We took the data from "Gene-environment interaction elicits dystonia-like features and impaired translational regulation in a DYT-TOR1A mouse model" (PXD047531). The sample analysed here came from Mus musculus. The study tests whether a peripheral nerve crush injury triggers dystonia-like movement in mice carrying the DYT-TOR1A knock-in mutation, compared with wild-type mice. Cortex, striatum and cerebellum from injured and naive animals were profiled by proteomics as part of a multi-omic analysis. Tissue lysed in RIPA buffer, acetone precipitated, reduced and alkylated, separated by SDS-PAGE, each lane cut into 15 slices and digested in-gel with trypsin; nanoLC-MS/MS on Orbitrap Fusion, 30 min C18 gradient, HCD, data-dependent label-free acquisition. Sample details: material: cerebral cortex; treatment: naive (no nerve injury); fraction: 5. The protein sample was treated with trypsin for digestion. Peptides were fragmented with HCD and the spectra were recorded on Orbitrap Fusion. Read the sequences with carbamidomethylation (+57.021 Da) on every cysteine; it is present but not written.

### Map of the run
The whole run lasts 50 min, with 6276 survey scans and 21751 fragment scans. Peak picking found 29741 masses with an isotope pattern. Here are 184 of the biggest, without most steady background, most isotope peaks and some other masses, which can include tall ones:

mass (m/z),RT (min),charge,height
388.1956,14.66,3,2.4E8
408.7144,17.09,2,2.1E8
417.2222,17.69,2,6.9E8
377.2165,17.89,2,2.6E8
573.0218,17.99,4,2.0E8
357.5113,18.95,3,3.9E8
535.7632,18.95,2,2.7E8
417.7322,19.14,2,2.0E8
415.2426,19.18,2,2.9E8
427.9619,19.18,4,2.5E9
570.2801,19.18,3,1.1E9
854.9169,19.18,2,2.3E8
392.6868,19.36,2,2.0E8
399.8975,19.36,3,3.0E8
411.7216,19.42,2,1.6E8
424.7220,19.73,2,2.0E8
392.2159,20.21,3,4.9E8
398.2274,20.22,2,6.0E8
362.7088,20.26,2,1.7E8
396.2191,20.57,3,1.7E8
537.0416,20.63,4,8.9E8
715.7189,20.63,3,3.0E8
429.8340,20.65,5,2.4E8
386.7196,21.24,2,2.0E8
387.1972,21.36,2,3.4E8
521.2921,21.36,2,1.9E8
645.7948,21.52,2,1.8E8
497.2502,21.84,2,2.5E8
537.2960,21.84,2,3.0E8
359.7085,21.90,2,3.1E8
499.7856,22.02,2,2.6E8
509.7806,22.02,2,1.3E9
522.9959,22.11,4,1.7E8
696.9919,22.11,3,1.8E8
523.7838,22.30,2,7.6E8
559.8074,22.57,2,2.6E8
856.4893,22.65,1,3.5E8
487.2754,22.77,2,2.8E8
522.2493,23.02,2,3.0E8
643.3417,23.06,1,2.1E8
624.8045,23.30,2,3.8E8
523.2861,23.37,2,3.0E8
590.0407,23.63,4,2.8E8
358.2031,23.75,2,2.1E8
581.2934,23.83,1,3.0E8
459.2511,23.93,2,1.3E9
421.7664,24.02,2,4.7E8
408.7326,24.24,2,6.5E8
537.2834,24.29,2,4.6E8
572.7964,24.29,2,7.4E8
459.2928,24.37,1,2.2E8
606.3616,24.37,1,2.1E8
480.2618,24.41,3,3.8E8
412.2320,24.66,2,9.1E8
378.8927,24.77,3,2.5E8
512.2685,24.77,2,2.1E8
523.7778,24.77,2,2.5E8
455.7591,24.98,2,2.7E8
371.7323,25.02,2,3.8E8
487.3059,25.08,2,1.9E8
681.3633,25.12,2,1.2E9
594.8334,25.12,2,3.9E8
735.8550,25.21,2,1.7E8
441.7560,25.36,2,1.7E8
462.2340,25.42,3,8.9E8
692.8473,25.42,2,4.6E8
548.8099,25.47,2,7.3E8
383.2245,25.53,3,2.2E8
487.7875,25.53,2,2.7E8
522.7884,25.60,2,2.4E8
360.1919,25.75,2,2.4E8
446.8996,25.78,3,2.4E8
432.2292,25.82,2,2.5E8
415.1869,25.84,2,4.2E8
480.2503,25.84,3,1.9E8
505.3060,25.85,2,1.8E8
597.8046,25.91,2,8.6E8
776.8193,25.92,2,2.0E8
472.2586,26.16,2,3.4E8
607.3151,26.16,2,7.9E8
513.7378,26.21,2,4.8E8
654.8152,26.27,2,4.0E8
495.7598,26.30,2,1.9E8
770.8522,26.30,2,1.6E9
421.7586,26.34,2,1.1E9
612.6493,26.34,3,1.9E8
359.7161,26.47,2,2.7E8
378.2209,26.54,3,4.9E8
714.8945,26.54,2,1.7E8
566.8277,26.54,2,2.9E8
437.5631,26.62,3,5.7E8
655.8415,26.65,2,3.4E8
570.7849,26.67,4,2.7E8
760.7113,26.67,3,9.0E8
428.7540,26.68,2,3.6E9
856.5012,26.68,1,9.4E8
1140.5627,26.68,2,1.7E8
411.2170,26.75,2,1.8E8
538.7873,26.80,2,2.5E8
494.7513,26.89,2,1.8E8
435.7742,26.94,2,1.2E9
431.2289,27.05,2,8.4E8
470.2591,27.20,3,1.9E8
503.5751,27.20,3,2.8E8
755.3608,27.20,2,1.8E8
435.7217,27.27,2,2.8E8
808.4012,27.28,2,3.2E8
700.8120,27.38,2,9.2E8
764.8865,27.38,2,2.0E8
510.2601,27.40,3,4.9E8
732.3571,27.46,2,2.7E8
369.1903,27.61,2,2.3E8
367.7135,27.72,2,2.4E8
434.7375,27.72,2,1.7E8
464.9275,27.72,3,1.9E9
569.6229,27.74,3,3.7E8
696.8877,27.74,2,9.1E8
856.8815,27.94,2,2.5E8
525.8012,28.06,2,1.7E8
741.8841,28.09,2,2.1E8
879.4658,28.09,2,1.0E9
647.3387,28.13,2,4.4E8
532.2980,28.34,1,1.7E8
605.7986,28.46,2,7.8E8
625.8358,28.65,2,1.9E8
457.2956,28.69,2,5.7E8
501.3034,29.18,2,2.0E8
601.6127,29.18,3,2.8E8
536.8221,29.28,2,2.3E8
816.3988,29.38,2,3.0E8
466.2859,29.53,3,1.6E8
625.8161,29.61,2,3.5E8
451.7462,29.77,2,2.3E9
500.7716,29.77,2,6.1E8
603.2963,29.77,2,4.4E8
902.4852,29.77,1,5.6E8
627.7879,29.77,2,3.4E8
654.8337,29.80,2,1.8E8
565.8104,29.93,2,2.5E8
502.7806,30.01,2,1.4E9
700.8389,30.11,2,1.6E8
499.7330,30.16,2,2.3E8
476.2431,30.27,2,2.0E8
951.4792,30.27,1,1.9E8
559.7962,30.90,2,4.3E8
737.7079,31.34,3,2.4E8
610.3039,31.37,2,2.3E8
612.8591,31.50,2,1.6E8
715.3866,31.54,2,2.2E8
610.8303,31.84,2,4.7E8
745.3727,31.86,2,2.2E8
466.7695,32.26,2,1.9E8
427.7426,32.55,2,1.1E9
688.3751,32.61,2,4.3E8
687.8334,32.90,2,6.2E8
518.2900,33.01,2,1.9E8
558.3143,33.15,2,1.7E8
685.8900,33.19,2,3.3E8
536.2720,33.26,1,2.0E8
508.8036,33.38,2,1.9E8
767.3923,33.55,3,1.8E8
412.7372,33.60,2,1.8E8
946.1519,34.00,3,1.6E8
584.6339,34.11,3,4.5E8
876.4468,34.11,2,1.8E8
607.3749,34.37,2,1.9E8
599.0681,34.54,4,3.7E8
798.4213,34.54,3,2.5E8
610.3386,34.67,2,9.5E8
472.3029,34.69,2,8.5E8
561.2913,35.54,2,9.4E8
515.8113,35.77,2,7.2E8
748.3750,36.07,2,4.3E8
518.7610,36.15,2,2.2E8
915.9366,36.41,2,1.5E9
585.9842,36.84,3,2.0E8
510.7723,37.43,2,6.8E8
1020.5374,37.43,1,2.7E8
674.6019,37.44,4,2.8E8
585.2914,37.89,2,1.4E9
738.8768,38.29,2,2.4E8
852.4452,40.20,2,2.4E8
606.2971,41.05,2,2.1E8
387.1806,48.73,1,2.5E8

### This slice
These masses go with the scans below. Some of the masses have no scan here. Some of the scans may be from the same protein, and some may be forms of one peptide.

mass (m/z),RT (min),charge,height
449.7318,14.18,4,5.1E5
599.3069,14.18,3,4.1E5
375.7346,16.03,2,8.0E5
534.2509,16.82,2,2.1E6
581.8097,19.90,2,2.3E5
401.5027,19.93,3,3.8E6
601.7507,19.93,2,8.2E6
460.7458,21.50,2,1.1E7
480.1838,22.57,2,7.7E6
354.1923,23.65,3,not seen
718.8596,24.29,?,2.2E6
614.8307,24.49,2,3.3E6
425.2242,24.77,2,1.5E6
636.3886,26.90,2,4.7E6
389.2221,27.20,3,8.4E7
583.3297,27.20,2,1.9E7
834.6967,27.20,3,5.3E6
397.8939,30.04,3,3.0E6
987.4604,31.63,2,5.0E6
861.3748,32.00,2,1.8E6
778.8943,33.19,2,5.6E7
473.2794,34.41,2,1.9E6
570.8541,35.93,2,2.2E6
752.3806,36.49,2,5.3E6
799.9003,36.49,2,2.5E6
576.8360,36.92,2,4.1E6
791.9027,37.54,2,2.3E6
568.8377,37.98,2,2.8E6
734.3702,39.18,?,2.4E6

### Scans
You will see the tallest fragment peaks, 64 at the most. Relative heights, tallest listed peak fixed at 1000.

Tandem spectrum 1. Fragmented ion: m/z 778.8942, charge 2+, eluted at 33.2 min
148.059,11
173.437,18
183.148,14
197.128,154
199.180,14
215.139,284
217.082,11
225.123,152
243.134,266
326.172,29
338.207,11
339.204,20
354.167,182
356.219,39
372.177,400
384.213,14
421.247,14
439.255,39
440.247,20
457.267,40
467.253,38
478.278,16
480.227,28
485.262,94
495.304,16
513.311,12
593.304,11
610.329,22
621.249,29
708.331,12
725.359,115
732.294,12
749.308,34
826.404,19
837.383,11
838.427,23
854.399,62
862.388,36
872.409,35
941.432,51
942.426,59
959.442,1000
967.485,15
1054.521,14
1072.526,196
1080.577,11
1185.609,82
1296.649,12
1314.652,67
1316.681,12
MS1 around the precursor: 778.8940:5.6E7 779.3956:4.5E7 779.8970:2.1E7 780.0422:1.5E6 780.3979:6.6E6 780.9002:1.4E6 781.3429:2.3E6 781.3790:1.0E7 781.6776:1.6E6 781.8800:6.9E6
Candidate: EIEIIPLQRDDES
Confidence: 0.99
Protein: Inositol monophosphatase 1 (Impa1, O55023)
Peaks accounted for: {"215.139": "a2", "217.082": "y2-H2O", "225.123": "b2-H2O", "243.134": "b2", "338.207": "int IEI-H2O", "339.204": "int PLQ", "354.167": "b3-H2O", "356.219": "int IEI", "372.177": "b3", "457.267": "a4", "467.253": "b4-H2O", "480.227": "y8²⁺", "485.262": "b4", "495.304": "int PLQR", "593.304": "y10²⁺", "610.329": "int PLQRD", "621.249": "y5", "725.359": "int PLQRDD", "749.308": "y6", "862.388": "y7", "941.432": "y8-H2O", "942.426": "y8-NH3", "959.442": "y8", "1054.521": "y9-H2O", "1072.526": "y9", "1185.609": "y10", "1296.649": "y11-H2O", "1314.652": "y11"}

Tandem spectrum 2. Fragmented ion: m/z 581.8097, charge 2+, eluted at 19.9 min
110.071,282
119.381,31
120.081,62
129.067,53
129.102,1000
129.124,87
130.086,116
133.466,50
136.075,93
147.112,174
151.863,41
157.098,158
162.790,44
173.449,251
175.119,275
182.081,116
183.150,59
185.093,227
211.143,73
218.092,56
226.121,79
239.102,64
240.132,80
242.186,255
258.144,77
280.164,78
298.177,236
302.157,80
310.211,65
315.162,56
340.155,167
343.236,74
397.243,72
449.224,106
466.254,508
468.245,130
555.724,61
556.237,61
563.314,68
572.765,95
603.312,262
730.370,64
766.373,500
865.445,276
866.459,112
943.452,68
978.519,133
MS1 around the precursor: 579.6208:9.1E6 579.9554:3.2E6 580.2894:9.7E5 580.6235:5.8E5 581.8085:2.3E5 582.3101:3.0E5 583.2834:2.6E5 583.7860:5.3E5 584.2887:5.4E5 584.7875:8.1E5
Candidate: SPLVYHPGHR
Confidence: 0.99
Protein: Rhomboid-related protein 1 (Rhbdl1, Q8VC82)
Peaks accounted for: {"110.071": "imm(H)", "136.075": "imm(Y)", "157.098": "a2", "175.119": "y1", "183.150": "int PL-CO", "185.093": "b2", "211.143": "int PL", "280.164": "b3-H2O", "298.177": "b3", "302.157": "y5²⁺", "310.211": "int PLV", "397.243": "b4", "449.224": "y4-NH3", "466.254": "y4", "603.312": "y5", "766.373": "y6", "865.445": "y7", "978.519": "y8"}

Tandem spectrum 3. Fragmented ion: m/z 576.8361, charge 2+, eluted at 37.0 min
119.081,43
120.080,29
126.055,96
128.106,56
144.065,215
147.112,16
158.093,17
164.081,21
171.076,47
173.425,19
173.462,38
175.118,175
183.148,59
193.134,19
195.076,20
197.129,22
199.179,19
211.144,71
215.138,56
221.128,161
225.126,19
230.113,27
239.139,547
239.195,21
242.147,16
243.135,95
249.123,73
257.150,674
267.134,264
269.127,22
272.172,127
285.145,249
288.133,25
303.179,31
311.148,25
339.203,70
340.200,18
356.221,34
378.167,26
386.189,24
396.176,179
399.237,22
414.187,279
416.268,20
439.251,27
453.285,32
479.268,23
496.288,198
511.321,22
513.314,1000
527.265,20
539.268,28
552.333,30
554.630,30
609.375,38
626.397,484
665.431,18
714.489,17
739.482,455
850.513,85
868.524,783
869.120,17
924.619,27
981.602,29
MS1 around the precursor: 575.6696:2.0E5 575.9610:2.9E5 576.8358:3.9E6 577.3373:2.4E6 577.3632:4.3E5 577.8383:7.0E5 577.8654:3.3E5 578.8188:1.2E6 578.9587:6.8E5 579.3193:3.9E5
Candidate: [Acetyl]-EIEIIPLQR
Confidence: 0.85
Protein: Inositol monophosphatase 1 (Impa1, O55023)
Peaks accounted for: {"144.065": "a1", "158.093": "y1-NH3", "175.118": "y1", "183.148": "int IP-CO", "211.144": "int IP", "215.138": "int IE-CO", "243.135": "int IE", "257.150": "a2", "267.134": "b2-H2O", "285.145": "b2", "303.179": "y2", "339.203": "int PLQ", "386.189": "a3", "396.176": "b3-H2O", "399.237": "y3-NH3", "414.187": "b3", "496.288": "y4-NH3", "513.314": "y4", "527.265": "b4", "609.375": "y5-NH3", "626.397": "y5", "739.482": "y6", "850.513": "y7-H2O", "868.524": "y7", "981.602": "y8"}

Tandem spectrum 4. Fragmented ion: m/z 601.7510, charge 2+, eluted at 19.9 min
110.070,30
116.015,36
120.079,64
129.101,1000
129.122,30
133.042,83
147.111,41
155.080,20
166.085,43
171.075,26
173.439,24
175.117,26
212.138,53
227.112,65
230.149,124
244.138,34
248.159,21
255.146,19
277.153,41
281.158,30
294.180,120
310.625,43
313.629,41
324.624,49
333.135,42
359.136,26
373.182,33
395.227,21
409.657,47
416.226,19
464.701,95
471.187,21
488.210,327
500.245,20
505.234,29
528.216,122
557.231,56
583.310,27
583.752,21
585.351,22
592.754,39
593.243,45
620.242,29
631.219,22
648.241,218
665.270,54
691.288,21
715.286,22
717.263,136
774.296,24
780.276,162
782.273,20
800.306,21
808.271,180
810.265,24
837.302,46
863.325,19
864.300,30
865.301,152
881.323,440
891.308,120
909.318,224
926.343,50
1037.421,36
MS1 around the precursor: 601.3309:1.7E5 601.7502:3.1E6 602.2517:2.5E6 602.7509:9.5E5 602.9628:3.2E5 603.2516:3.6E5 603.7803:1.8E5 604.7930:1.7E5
Candidate: SREDCCTKF
Confidence: 0.99
Protein: Isoform 2 of Neuronal membrane glycoprotein M6-b (Gpm6b, P35803-2)
Peaks accounted for: {"120.079": "imm(F)", "133.042": "imm(C(cam))", "166.085": "y1", "227.112": "b2-NH3", "244.138": "b2", "277.153": "y2-NH3", "294.180": "y2", "324.624": "b5²⁺", "373.182": "b3", "395.227": "y3", "471.187": "b4-NH3", "488.210": "b4", "593.243": "p-NH3²⁺", "620.242": "a5", "631.219": "b5-NH3", "648.241": "b5", "715.286": "y5", "780.276": "a6", "808.271": "b6", "881.323": "a7", "891.308": "b7-H2O", "909.318": "b7", "1037.421": "b8"}

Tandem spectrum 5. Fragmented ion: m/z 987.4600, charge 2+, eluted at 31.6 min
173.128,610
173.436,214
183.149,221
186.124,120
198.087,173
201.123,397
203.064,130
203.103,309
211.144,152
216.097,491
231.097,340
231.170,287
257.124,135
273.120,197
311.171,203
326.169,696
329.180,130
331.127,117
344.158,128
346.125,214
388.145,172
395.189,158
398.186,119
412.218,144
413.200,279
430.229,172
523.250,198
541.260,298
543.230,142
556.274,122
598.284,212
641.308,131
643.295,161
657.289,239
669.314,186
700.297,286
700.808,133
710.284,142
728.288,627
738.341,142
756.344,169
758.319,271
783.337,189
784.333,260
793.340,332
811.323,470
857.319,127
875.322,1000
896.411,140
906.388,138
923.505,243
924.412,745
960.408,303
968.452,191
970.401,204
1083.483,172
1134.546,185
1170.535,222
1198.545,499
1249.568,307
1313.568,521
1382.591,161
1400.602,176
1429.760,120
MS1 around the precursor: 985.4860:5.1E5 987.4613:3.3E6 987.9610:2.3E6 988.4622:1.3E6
Candidate: TEDSSAHM[Oxidation]LPLDSQGASLV
Confidence: 0.99
Protein: Protein phosphatase 1 regulatory subunit 1A (Ppp1r1a, Q9ERT9)
Peaks accounted for: {"198.087": "int GAS-H2O", "203.103": "a2", "216.097": "int GAS", "231.097": "b2", "231.170": "y2", "257.124": "int QGA", "273.120": "int SQG", "329.180": "int GASL", "331.127": "int DSQ", "344.158": "int SQGA", "346.125": "b3", "388.145": "int DSQG", "398.186": "int HM[Oxidation]L", "541.260": "int PLDSQ", "543.230": "b10²⁺", "598.284": "int PLDSQG", "657.289": "b12²⁺", "700.808": "b13²⁺", "710.284": "b7-H2O", "728.288": "b7", "784.333": "b15-H2O²⁺", "793.340": "b15²⁺", "811.323": "b8-CH4SO", "857.319": "b8-H2O", "875.322": "b8", "924.412": "b9-CH4SO", "970.401": "b9-H2O", "1134.546": "b11-CH4SO", "1198.545": "b11", "1249.568": "b12-CH4SO", "1313.568": "b12", "1382.591": "b13-H2O", "1400.602": "b13"}

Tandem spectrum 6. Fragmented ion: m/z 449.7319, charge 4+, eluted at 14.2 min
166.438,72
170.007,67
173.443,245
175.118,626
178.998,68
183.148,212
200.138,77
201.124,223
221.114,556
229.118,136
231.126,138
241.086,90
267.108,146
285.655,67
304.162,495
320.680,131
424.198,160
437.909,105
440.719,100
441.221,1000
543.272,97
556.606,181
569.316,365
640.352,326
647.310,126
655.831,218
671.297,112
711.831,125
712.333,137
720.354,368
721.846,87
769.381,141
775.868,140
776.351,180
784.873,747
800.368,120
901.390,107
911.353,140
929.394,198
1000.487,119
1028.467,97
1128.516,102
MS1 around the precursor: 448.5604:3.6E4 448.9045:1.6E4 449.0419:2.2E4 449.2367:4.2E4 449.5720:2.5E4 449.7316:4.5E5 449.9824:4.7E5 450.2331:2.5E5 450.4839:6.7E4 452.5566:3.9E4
Candidate: KVEEQREQEAKHER
Confidence: 0.99
Protein: Actin-binding protein WASF1 (Wasf1, Q8R5H6)
Peaks accounted for: {"175.118": "y1", "200.138": "int AK", "201.124": "int VE-CO", "221.114": "y3²⁺", "229.118": "int VE", "267.108": "int HE", "304.162": "y2", "320.680": "y5²⁺", "424.198": "y3-NH3", "440.719": "y7-NH3²⁺", "441.221": "y3", "556.606": "y13³⁺", "569.316": "y4", "640.352": "y5", "647.310": "y10-NH3²⁺", "655.831": "y10²⁺", "711.831": "y11-NH3²⁺", "712.333": "y11-NH3²⁺ isotope", "720.354": "y11²⁺", "775.868": "y12-H2O²⁺", "776.351": "y12-NH3²⁺", "784.873": "y12²⁺"}

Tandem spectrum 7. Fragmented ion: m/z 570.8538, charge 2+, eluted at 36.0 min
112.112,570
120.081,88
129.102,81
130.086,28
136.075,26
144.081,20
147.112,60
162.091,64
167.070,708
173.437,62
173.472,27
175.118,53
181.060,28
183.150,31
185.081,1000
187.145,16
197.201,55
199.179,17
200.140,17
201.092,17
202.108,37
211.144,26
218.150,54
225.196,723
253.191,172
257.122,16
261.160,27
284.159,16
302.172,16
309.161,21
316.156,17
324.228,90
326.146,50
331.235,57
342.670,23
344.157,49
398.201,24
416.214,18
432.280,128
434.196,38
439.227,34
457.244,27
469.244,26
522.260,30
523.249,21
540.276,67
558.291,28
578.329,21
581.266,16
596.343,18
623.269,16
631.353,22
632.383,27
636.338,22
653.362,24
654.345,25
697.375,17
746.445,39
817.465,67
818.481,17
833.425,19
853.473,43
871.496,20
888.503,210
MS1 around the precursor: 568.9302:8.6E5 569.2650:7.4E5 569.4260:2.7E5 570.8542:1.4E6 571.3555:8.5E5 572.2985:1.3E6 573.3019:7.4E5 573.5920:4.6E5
Candidate: [Delta:H(2)C(2)]-IIAANSITLAK
Confidence: 0.90
Protein: Inositol monophosphatase 1 (Impa1, O55023)
Peaks accounted for: {"112.112": "a1", "129.102": "y1-H2O", "130.086": "y1-NH3", "147.112": "y1", "200.140": "y2-H2O", "218.150": "y2", "225.196": "a2", "253.191": "b2", "257.122": "int AAN", "284.159": "int SIT-H2O", "302.172": "int SIT", "324.228": "b3", "331.235": "y3", "344.157": "int AANS", "416.214": "int NSIT", "432.280": "y4", "578.329": "b6-H2O", "596.343": "b6", "746.445": "y7", "817.465": "y8", "871.496": "y9-NH3", "888.503": "y9"}

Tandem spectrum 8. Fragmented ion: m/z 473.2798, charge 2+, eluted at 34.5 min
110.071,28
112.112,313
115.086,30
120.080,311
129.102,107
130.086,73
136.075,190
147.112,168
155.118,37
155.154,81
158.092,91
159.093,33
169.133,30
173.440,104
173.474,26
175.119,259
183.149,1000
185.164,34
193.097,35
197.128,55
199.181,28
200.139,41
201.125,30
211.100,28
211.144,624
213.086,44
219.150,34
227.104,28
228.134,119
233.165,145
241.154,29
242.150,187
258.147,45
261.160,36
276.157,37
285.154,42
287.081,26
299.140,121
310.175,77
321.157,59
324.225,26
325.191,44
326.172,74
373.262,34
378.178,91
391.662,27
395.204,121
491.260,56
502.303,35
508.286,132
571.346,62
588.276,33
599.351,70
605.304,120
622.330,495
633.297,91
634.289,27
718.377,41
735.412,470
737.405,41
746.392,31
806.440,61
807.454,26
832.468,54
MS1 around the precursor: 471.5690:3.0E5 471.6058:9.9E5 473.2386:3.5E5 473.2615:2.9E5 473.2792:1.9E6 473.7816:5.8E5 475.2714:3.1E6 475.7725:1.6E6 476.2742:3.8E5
Candidate: [Delta:H(2)C(2)]-LAINLGYR
Confidence: 0.80
Protein: 1,5-anhydro-D-fructose reductase (Akr1e2, Q9DCT1), if the peptide is right
Peaks accounted for: {"112.112": "a1", "136.075": "imm(Y)", "158.092": "y1-NH3", "175.119": "y1", "183.149": "a2", "200.139": "int IN-CO", "211.144": "b2", "228.134": "int IN", "285.154": "int NLG", "321.157": "y2-NH3", "324.225": "b3", "378.178": "y3-NH3", "395.204": "y3", "491.260": "y4-NH3", "508.286": "y4", "605.304": "y5-NH3", "622.330": "y5", "718.377": "y6-NH3", "735.412": "y6", "806.440": "y7"}

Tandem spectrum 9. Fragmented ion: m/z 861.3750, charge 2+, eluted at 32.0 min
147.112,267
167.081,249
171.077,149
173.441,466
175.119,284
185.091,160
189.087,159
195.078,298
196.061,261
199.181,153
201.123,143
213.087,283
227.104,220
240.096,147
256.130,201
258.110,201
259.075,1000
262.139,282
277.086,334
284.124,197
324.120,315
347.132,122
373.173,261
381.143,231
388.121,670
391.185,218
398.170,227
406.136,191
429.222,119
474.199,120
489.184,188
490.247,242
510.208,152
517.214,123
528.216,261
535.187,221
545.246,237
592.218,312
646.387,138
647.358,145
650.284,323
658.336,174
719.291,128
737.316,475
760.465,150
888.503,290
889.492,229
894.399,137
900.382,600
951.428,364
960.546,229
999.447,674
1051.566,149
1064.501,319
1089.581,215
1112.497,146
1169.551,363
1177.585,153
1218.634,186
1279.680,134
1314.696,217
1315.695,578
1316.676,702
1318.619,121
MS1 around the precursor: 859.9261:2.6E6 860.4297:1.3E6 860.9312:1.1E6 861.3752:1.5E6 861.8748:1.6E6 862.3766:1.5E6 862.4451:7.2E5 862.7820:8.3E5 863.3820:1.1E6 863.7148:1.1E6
Candidate: EM[Oxidation]EFGIVYSCVEDK
Confidence: 0.99
Protein: Inositol monophosphatase 1 (Impa1, O55023)
Peaks accounted for: {"147.112": "y1", "213.087": "b2-CH4SO", "259.075": "b2-H2O", "262.139": "y2", "277.086": "b2", "373.173": "y3-H2O", "388.121": "b3-H2O", "391.185": "y3", "490.247": "y4", "535.187": "b4-H2O", "650.284": "y5", "737.316": "y6", "900.382": "y7", "999.447": "y8", "1169.551": "y10"}

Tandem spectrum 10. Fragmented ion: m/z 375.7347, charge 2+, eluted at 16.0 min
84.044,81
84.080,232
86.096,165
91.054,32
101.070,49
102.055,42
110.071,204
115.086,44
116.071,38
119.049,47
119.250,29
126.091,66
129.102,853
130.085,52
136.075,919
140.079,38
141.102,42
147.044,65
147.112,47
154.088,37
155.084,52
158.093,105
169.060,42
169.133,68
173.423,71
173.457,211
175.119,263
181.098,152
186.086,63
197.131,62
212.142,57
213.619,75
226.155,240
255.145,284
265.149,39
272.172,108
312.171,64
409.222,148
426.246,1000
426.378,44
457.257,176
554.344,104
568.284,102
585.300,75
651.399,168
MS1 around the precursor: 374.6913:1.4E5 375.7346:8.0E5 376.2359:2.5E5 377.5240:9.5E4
Candidate: VPKPGPR
Confidence: 0.99
Protein: NADH dehydrogenase [ubiquinone] flavoprotein 2, mitochondrial (Ndufv2, Q9D6J6)
Peaks accounted for: {"84.080": "imm(K-NH3)", "158.093": "y1-NH3", "169.133": "a2", "175.119": "y1", "197.131": "b2", "255.145": "y2-NH3", "272.172": "y2", "312.171": "y3-NH3", "409.222": "y4-NH3", "426.246": "y4", "554.344": "y5", "651.399": "y6"}

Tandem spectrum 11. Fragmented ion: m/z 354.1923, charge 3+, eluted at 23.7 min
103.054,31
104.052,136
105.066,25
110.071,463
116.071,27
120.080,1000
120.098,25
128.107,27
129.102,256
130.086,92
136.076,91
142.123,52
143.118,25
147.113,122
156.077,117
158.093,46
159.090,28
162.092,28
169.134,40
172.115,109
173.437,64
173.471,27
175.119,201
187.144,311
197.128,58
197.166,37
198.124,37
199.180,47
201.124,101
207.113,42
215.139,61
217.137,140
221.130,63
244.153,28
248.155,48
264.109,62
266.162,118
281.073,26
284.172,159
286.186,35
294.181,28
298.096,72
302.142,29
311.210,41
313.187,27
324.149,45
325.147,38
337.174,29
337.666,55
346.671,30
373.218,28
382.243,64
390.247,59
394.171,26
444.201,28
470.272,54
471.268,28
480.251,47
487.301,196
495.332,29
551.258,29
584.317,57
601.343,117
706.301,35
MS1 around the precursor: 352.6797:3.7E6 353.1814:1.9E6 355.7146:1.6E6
Candidate: KLIDFCHK
Confidence: 0.90
Protein: 1,5-anhydro-D-fructose reductase (Akr1e2, Q9DCT1)
Peaks accounted for: {"110.071": "imm(H)", "120.080": "imm(F)", "129.102": "y1-H2O", "130.086": "y1-NH3", "147.113": "y1", "169.134": "b3-H2O²⁺", "266.162": "y2-H2O", "284.172": "y2", "444.201": "y3", "706.301": "y5"}

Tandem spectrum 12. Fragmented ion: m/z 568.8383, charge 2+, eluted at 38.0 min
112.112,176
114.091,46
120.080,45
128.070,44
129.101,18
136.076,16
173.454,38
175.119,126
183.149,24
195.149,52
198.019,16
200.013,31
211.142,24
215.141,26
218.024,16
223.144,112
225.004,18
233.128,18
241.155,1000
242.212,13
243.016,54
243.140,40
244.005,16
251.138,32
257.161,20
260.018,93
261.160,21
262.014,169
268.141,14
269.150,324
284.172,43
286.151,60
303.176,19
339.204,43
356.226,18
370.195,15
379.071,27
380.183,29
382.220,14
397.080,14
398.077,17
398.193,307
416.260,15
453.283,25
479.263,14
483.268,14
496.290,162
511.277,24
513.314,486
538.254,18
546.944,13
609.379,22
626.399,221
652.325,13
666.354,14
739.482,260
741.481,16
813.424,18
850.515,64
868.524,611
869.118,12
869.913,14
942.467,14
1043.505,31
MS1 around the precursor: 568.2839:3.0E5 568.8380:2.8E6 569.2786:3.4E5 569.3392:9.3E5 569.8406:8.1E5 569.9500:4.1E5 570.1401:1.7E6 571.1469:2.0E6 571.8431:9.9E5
Compared with scan 3, this peptide measures about 16.00 Da lighter. Recurring here: scan 3's y1, y2, y4, y5, y6 and y7. Moved by the same mass: that scan's b2 to 269.150, b3 to 398.193, b4 to 511.277.
Candidate: [Delta:H(2)C(2)]-EIEIIPLQR
Confidence: 0.90
Protein: Inositol monophosphatase 1 (Impa1, O55023)
Peaks accounted for: {"128.070": "a1", "175.119": "y1", "183.149": "int IP-CO", "211.142": "int IP", "241.155": "a2", "251.138": "b2-H2O", "257.161": "y4²⁺", "269.150": "b2", "286.151": "y2-NH3", "303.176": "y2", "339.204": "int PLQ", "370.195": "a3", "380.183": "b3-H2O", "398.193": "b3", "416.260": "y3", "496.290": "y4-NH3", "511.277": "b4", "513.314": "y4", "626.399": "y5", "739.482": "y6", "850.515": "y7-H2O", "868.524": "y7"}

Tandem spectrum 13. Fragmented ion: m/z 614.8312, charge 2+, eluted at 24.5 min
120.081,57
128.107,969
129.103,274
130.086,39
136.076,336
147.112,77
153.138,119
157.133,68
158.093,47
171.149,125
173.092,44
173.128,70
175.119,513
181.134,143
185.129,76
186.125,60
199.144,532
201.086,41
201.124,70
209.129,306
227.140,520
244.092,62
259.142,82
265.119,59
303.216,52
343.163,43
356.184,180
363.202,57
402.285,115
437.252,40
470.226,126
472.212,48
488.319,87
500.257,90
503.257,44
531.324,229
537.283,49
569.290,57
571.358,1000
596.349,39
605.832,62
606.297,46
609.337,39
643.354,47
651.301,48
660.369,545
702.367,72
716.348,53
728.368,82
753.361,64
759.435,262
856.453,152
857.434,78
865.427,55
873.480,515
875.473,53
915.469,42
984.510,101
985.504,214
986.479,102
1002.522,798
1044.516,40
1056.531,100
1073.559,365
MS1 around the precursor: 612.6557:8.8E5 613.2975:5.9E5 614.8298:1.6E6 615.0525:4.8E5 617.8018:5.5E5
Candidate: unassigned

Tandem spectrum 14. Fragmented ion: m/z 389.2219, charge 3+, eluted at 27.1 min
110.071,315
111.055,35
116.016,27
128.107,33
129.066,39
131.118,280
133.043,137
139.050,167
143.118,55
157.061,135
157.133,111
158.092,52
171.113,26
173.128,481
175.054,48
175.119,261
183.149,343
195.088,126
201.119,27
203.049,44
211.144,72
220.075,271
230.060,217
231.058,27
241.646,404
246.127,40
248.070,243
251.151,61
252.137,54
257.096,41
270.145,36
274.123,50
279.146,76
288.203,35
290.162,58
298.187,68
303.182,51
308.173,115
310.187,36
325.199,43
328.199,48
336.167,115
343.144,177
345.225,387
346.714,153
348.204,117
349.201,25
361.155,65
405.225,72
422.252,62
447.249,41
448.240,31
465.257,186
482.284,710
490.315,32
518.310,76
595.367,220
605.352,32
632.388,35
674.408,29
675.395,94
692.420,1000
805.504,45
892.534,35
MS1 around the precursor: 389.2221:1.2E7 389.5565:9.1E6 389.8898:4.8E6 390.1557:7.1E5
Candidate: LCSIPIHGIR
Confidence: 0.99
Protein: Inositol monophosphatase 1 (Impa1, O55023)
Peaks accounted for: {"110.071": "imm(H)", "133.043": "imm(C(cam))", "143.118": "int GI-CO", "158.092": "y1-NH3", "171.113": "int GI", "175.119": "y1", "183.149": "int IP-CO", "195.088": "int HG", "211.144": "int IP", "220.075": "int CS-CO", "230.060": "int CS-H2O", "241.646": "y4²⁺", "246.127": "a2", "248.070": "int CS", "251.151": "int IH", "274.123": "b2", "288.203": "y2", "298.187": "y5²⁺", "308.173": "int IHG", "328.199": "y3-NH3", "343.144": "b3-H2O", "345.225": "y3", "346.714": "y6²⁺", "348.204": "int PIH", "361.155": "b3", "405.225": "int PIHG", "465.257": "y4-NH3", "482.284": "y4", "518.310": "int PIHGI", "595.367": "y5", "675.395": "y6-NH3", "692.420": "y6", "805.504": "y7", "892.534": "y8"}

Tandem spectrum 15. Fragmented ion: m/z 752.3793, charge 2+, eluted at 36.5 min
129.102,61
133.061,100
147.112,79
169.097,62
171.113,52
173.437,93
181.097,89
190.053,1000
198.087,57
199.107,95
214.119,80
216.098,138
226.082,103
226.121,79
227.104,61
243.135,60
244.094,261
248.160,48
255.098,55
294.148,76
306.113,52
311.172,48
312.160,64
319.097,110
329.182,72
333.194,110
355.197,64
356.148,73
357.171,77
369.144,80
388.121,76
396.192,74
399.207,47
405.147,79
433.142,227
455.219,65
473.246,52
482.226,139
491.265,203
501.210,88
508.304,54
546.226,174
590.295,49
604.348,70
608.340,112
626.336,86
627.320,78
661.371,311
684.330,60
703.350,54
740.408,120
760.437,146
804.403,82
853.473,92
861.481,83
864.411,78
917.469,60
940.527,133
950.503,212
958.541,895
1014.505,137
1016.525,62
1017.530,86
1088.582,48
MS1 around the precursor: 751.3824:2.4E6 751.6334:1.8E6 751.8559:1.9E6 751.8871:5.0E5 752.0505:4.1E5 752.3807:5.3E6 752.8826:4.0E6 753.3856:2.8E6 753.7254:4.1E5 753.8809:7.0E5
Candidate: [Acetyl]-M[Oxidation]ENIPTVGLGTWK
Confidence: 0.99
Protein: 1,5-anhydro-D-fructose reductase (Akr1e2, Q9DCT1)
Peaks accounted for: {"129.102": "y1-H2O", "147.112": "y1", "171.113": "int GL", "181.097": "int PT-H2O", "190.053": "b1", "199.107": "int PT", "216.098": "int EN-CO", "226.082": "int EN-H2O", "244.094": "int EN", "255.098": "b2-CH4SO", "319.097": "b2", "329.182": "int GLGT", "333.194": "y2", "355.197": "int PTVG", "369.144": "b3-CH4SO", "405.147": "a3", "433.142": "b3", "482.226": "b4-CH4SO", "491.265": "y4", "546.226": "b4", "604.348": "y5", "661.371": "y6", "760.437": "y7", "861.481": "y8", "940.527": "y9-H2O", "958.541": "y9"}

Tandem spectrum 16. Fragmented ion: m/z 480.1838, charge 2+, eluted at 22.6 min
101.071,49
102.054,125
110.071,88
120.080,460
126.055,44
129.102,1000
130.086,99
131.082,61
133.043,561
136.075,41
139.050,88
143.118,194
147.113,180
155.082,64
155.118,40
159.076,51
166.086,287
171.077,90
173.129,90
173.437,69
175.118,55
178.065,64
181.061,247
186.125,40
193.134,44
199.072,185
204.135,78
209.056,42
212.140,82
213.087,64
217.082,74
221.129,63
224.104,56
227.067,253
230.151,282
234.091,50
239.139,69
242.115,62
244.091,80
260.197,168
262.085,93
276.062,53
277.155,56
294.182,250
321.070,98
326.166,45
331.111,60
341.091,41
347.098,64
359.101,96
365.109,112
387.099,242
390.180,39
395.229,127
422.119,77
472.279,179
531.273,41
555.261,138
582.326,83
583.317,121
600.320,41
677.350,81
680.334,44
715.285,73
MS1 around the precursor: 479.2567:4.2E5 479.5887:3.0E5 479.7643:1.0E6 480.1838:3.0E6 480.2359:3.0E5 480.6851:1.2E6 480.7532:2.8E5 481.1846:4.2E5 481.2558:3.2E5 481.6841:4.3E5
Compared with scan 4, this peptide measures about 243.13 Da lighter. The peaks in common include that scan's y1, y2, y3 and y5.
Candidate: EDCCTKF
Confidence: 0.90
Protein: Isoform 2 of Neuronal membrane glycoprotein M6-b (Gpm6b, P35803-2)
Peaks accounted for: {"102.054": "a1", "120.080": "imm(F)", "133.043": "imm(C(cam))", "166.086": "y1", "217.082": "a2", "227.067": "b2-H2O", "277.155": "y2-NH3", "294.182": "y2", "387.099": "b3-H2O", "390.180": "int CTK", "395.229": "y3", "422.119": "int CCT", "555.261": "y4", "715.285": "y5"}

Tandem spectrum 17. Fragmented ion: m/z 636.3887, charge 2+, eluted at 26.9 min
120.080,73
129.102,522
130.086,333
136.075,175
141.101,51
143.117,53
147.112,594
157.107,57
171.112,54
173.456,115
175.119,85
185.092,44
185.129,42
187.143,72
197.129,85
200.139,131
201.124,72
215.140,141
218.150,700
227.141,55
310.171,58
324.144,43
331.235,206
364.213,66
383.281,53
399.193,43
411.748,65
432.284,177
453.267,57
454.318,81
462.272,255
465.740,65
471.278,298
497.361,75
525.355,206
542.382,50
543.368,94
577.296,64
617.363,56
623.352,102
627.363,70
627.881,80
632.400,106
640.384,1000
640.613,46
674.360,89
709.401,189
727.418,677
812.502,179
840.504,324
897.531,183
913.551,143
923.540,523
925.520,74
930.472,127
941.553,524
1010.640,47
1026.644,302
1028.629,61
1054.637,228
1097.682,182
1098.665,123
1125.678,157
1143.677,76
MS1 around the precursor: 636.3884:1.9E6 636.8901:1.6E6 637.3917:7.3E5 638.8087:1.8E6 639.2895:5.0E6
Compared with scan 7, this peptide measures about 131.07 Da heavier. Recurring here: scan 7's y1, y2, y3 and y4. Moved by the same mass: that scan's b6 to 727.418 (b7 here).
Candidate: RIIAAN[Deamidated]SITLAK
Confidence: 0.99
Protein: Inositol monophosphatase 1 (Impa1, O55023)
Peaks accounted for: {"130.086": "y1-NH3", "147.112": "y1", "185.129": "int IA", "197.129": "int IT-H2O", "200.139": "y2-H2O", "201.124": "y2-NH3", "215.140": "int IT", "218.150": "y2", "331.235": "y3", "364.213": "b7²⁺", "383.281": "b3", "411.748": "b8-H2O²⁺", "432.284": "y4", "454.318": "b4", "462.272": "b9-H2O²⁺", "471.278": "b9²⁺", "497.361": "a5", "525.355": "b5", "623.352": "b6-NH3", "627.881": "p-NH3²⁺", "632.400": "y6", "640.384": "b6", "709.401": "b7-H2O", "727.418": "b7", "812.502": "a8", "840.504": "b8", "913.551": "a9", "923.540": "b9-H2O", "941.553": "b9", "1026.644": "a10", "1054.637": "b10", "1097.682": "a11", "1098.665": "y11-NH3", "1125.678": "b11"}

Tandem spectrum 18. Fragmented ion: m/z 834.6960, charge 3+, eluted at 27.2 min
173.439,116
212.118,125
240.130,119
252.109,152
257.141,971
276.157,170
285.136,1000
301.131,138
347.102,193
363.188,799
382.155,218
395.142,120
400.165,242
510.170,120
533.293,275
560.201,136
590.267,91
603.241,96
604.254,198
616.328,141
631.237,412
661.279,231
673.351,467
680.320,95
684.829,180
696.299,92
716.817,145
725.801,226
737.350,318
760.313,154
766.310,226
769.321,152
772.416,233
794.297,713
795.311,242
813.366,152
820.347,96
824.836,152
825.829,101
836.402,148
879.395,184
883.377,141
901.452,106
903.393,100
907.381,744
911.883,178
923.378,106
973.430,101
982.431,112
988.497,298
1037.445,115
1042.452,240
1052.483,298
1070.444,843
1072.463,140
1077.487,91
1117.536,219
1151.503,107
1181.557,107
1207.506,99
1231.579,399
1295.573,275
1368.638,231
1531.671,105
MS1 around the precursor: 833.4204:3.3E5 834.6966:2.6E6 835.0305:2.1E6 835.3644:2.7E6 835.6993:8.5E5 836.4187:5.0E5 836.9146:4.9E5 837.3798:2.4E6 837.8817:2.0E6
Candidate: HFDCAYLYHNESEVGM[Oxidation]GISEK
Confidence: 0.99
Protein: 1,5-anhydro-D-fructose reductase (Akr1e2, Q9DCT1)
Peaks accounted for: {"252.109": "int HN", "257.141": "a2", "276.157": "y2", "285.136": "b2", "301.131": "int YH", "347.102": "int DCA", "363.188": "y3", "382.155": "b3-H2O", "395.142": "int CAY", "400.165": "b3", "510.170": "int DCAY", "533.293": "y5", "560.201": "b4", "603.241": "a5", "604.254": "b9²⁺", "631.237": "b5", "661.279": "b10²⁺", "673.351": "y7-CH4SO", "680.320": "y6", "684.829": "y13-CH4SO²⁺", "716.817": "y13²⁺", "725.801": "b11²⁺", "737.350": "y7", "760.313": "b12-H2O²⁺", "769.321": "b12²⁺", "794.297": "b6", "813.366": "p-CH4SO³⁺", "824.836": "b13-H2O²⁺", "836.402": "y8", "883.377": "b14²⁺", "907.381": "b7", "911.883": "b15²⁺", "988.497": "y10-CH4SO", "1042.452": "a8", "1052.483": "y10", "1070.444": "b8", "1117.536": "y11-CH4SO", "1181.557": "y11", "1207.506": "b9", "1231.579": "y12-CH4SO", "1295.573": "y12", "1368.638": "y13-CH4SO"}

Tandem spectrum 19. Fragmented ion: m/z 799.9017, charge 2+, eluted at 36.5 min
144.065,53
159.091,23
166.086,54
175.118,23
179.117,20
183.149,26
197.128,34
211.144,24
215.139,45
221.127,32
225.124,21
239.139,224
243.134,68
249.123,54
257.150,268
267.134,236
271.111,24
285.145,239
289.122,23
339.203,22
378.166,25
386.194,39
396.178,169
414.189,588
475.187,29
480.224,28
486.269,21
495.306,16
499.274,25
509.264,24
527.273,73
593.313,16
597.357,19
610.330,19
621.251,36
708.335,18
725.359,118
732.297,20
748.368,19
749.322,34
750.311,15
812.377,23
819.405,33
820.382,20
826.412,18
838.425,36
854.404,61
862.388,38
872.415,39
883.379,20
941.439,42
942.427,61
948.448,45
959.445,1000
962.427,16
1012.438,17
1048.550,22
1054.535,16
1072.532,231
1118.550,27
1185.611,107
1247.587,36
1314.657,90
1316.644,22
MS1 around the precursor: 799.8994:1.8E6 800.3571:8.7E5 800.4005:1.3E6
Compared with scan 1, the neutral mass is about 42.02 Da heavier. Shared peaks include scan 1's y5, y7, y8, y8²⁺, y9, y10, y10²⁺ and y11. Moved by the same mass: that scan's b2 to 285.145, b3 to 414.189, b4 to 527.273.
Candidate: [Acetyl]-EIEIIPLQRDDES
Confidence: 0.80
Protein: Inositol monophosphatase 1 (Impa1, O55023), if the peptide is right
Peaks accounted for: {"144.065": "a1", "183.149": "int IP-CO", "211.144": "int IP", "215.139": "int IE-CO", "225.124": "int IE-H2O", "243.134": "int IE", "257.150": "a2", "267.134": "b2-H2O", "285.145": "b2", "339.203": "int PLQ", "386.194": "a3", "396.178": "b3-H2O", "414.189": "b3", "480.224": "y8²⁺", "495.306": "int PLQR", "499.274": "a4", "509.264": "b4-H2O", "527.273": "b4", "593.313": "y10²⁺", "610.330": "int PLQRD", "621.251": "y5", "725.359": "int PLQRDD", "862.388": "y7", "941.439": "y8-H2O", "942.427": "y8-NH3", "959.445": "y8", "1072.532": "y9", "1185.611": "y10", "1314.657": "y11"}

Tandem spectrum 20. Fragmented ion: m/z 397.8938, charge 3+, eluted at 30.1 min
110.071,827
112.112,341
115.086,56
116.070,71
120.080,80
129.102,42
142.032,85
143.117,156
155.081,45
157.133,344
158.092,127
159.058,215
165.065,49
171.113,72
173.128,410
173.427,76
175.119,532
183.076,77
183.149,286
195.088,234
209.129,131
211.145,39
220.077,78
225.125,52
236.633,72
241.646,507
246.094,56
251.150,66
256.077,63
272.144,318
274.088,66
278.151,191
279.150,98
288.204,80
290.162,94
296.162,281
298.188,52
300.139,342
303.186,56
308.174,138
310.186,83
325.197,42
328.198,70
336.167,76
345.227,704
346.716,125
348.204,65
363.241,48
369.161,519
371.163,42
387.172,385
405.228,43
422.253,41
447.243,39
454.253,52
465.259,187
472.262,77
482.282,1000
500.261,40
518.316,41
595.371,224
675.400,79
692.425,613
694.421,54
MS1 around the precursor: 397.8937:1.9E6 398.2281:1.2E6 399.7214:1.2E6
Compared with scan 14, this peptide measures about 26.02 Da heavier. Shared peaks include that scan's y2, y3, y4, y4²⁺, y5, y5²⁺, y6 and y6²⁺. Moved by the same mass: scan 14's b2 to 300.139, b3 to 387.172.
Candidate: [Delta:H(2)C(2)]-LCSIPIHGIR
Confidence: 0.90
Protein: Inositol monophosphatase 1 (Impa1, O55023)
Peaks accounted for: {"110.071": "imm(H)", "112.112": "a1", "143.117": "int GI-CO", "158.092": "y1-NH3", "171.113": "int GI", "175.119": "y1", "183.149": "int IP-CO", "195.088": "int HG", "211.145": "int IP", "241.646": "y4²⁺", "251.150": "int IH", "272.144": "a2", "288.204": "y2", "298.188": "y5²⁺", "300.139": "b2", "308.174": "int IHG", "328.198": "y3-NH3", "345.227": "y3", "346.716": "y6²⁺", "348.204": "int PIH", "369.161": "b3-H2O", "387.172": "b3", "405.228": "int PIHG", "465.259": "y4-NH3", "472.262": "a4", "482.282": "y4", "500.261": "b4", "595.371": "y5", "675.400": "y6-NH3", "692.425": "y6"}

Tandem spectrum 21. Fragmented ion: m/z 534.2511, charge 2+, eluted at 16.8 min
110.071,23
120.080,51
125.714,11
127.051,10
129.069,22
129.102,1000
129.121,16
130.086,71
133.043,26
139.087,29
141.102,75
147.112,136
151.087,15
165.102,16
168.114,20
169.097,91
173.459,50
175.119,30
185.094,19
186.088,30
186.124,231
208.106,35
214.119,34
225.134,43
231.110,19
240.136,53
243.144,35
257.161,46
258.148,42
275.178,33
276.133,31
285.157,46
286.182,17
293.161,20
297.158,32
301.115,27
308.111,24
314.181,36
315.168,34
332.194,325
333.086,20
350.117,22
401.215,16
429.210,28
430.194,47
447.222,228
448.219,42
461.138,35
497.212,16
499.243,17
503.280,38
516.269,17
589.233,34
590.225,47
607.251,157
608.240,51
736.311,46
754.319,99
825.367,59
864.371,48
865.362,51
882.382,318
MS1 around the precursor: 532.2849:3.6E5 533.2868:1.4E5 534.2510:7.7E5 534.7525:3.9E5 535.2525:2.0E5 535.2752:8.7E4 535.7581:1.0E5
Candidate: GKGAFCN[Deamidated]GQK
Confidence: 0.99
Protein: Inositol monophosphatase 1 (Impa1, O55023)
Peaks accounted for: {"120.080": "imm(F)", "129.102": "y1-H2O", "130.086": "y1-NH3", "133.043": "imm(C(cam))", "147.112": "y1", "168.114": "b2-H2O", "169.097": "b2-NH3", "186.088": "int GQ", "186.124": "b2", "225.134": "b3-H2O", "243.144": "b3", "257.161": "y2-H2O", "258.148": "y2-NH3", "276.133": "int GAF", "297.158": "b4-NH3", "301.115": "int N[Deamidated]GQ", "314.181": "b4", "315.168": "y3-NH3", "332.194": "y3", "333.086": "int CN[Deamidated]G", "429.210": "y4-H2O", "430.194": "y4-NH3", "447.222": "y4", "590.225": "y5-NH3", "607.251": "y5", "736.311": "b7", "754.319": "y6", "825.367": "y7", "865.362": "y8-NH3", "882.382": "y8"}

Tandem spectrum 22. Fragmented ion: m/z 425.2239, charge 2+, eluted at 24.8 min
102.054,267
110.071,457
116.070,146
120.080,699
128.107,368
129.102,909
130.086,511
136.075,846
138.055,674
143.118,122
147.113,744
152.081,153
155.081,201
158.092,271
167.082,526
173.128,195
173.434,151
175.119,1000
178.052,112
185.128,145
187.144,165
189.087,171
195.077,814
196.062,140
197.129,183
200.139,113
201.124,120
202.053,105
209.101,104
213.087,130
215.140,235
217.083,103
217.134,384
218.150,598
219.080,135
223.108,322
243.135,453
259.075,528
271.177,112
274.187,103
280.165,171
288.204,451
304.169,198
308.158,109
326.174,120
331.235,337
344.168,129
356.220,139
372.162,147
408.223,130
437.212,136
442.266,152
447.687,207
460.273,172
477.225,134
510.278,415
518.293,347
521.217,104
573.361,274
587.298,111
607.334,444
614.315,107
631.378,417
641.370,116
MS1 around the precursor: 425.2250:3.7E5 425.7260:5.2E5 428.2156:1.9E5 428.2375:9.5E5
Candidate: EM[Oxidation]LELAK
Confidence: 0.95
Protein: 26S proteasome non-ATPase regulatory subunit 14 (Psmd14, O35593)
Peaks accounted for: {"102.054": "a1", "129.102": "y1-H2O", "130.086": "y1-NH3", "147.113": "y1", "200.139": "y2-H2O", "201.124": "y2-NH3", "213.087": "b2-CH4SO", "218.150": "y2", "259.075": "b2-H2O", "326.174": "b3-CH4SO", "331.235": "y3", "356.220": "int LEL", "372.162": "b3-H2O", "442.266": "y4-H2O", "460.273": "y4", "573.361": "y5"}

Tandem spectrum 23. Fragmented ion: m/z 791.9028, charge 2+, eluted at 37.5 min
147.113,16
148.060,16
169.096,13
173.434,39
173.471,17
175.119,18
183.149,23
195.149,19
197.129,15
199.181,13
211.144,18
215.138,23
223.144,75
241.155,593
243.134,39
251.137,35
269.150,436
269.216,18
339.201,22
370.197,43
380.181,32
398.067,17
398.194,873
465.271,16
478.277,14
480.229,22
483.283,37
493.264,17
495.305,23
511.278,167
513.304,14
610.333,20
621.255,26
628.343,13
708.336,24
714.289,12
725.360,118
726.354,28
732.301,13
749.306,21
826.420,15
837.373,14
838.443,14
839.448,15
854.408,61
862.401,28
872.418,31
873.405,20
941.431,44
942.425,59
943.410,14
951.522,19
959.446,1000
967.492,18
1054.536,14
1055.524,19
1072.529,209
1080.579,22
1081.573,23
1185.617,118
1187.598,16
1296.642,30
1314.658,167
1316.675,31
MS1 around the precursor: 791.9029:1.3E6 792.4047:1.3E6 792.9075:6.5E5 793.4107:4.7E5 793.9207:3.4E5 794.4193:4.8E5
Against scan 1, this peptide measures about 26.02 Da heavier. Recurring here: scan 1's y5, y6, y7, y8, y8²⁺, y9, y10 and y11. Moved by the same mass: scan 1's b2 to 269.150, b3 to 398.194, b4 to 511.278.
Candidate: [Delta:H(2)C(2)]-EIEIIPLQRDDES
Confidence: 0.90
Protein: Inositol monophosphatase 1 (Impa1, O55023)
Peaks accounted for: {"183.149": "int IP-CO", "211.144": "int IP", "215.138": "int IE-CO", "241.155": "a2", "243.134": "int IE", "251.137": "b2-H2O", "269.150": "b2", "339.201": "int PLQ", "370.197": "a3", "380.181": "b3-H2O", "398.194": "b3", "480.229": "y8²⁺", "483.283": "a4", "493.264": "b4-H2O", "495.305": "int PLQR", "511.278": "b4", "610.333": "int PLQRD", "621.255": "y5", "725.360": "int PLQRDD", "749.306": "y6", "862.401": "y7", "941.431": "y8-H2O", "942.425": "y8-NH3", "959.446": "y8", "1072.529": "y9", "1185.617": "y10", "1296.642": "y11-H2O", "1314.658": "y11"}

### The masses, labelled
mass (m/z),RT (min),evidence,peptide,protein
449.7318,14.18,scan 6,KVEEQREQEAKHER,Wasf1
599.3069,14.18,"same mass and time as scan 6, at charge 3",KVEEQREQEAKHER,Wasf1
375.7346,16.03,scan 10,VPKPGPR,Ndufv2
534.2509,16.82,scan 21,GKGAFCN[Deamidated]GQK,Impa1
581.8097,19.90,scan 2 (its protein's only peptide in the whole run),SPLVYHPGHR,Rhbdl1 (rests on one peptide)
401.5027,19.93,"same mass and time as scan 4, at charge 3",SREDCCTKF,Gpm6b
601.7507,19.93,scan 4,SREDCCTKF,Gpm6b
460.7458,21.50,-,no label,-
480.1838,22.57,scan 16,EDCCTKF,Gpm6b
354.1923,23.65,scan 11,KLIDFCHK,Akr1e2
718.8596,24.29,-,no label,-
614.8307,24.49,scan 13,no label,-
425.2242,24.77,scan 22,EM[Oxidation]LELAK,Psmd14
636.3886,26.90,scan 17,RIIAAN[Deamidated]SITLAK,Impa1
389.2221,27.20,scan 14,LCSIPIHGIR,Impa1
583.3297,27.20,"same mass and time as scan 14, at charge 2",LCSIPIHGIR,Impa1
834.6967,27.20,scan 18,HFDCAYLYHNESEVGM[Oxidation]GISEK,Akr1e2
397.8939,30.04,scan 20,[Delta:H(2)C(2)]-LCSIPIHGIR,Impa1
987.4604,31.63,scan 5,TEDSSAHM[Oxidation]LPLDSQGASLV,Ppp1r1a
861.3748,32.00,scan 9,EM[Oxidation]EFGIVYSCVEDK,Impa1
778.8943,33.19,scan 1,EIEIIPLQRDDES,Impa1
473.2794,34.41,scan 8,[Delta:H(2)C(2)]-LAINLGYR (uncertain),"Akr1e2, if the peptide is right"
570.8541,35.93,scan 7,[Delta:H(2)C(2)]-IIAANSITLAK,Impa1
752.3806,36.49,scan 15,[Acetyl]-M[Oxidation]ENIPTVGLGTWK,Akr1e2
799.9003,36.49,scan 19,[Acetyl]-EIEIIPLQRDDES (uncertain),"Impa1, if the peptide is right"
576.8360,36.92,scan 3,[Acetyl]-EIEIIPLQR,Impa1
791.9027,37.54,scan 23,[Delta:H(2)C(2)]-EIEIIPLQRDDES,Impa1
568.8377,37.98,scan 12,[Delta:H(2)C(2)]-EIEIIPLQR,Impa1
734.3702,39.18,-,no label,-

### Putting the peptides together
- Scans 1, 3, 7, 9, 12, 14, 17, 20, 21 and 23: 7 peptides of Inositol monophosphatase 1 (Impa1, O55023). These scans cover residues 116-129, 136-145, 182-191, 249-260 and 265-277 of its 277 residues. Scan 19 may belong here too.
- Scans 4 and 16: 2 peptides of Isoform 2 of Neuronal membrane glycoprotein M6-b (Gpm6b, P35803-2). These scans cover residues 297-305 of its 305 residues.
- Scans 11, 15 and 18: 3 peptides of 1,5-anhydro-D-fructose reductase (Akr1e2, Q9DCT1). These scans cover residues 1-13, 33-53 and 186-193 of its 301 residues. Scan 8 may belong here too.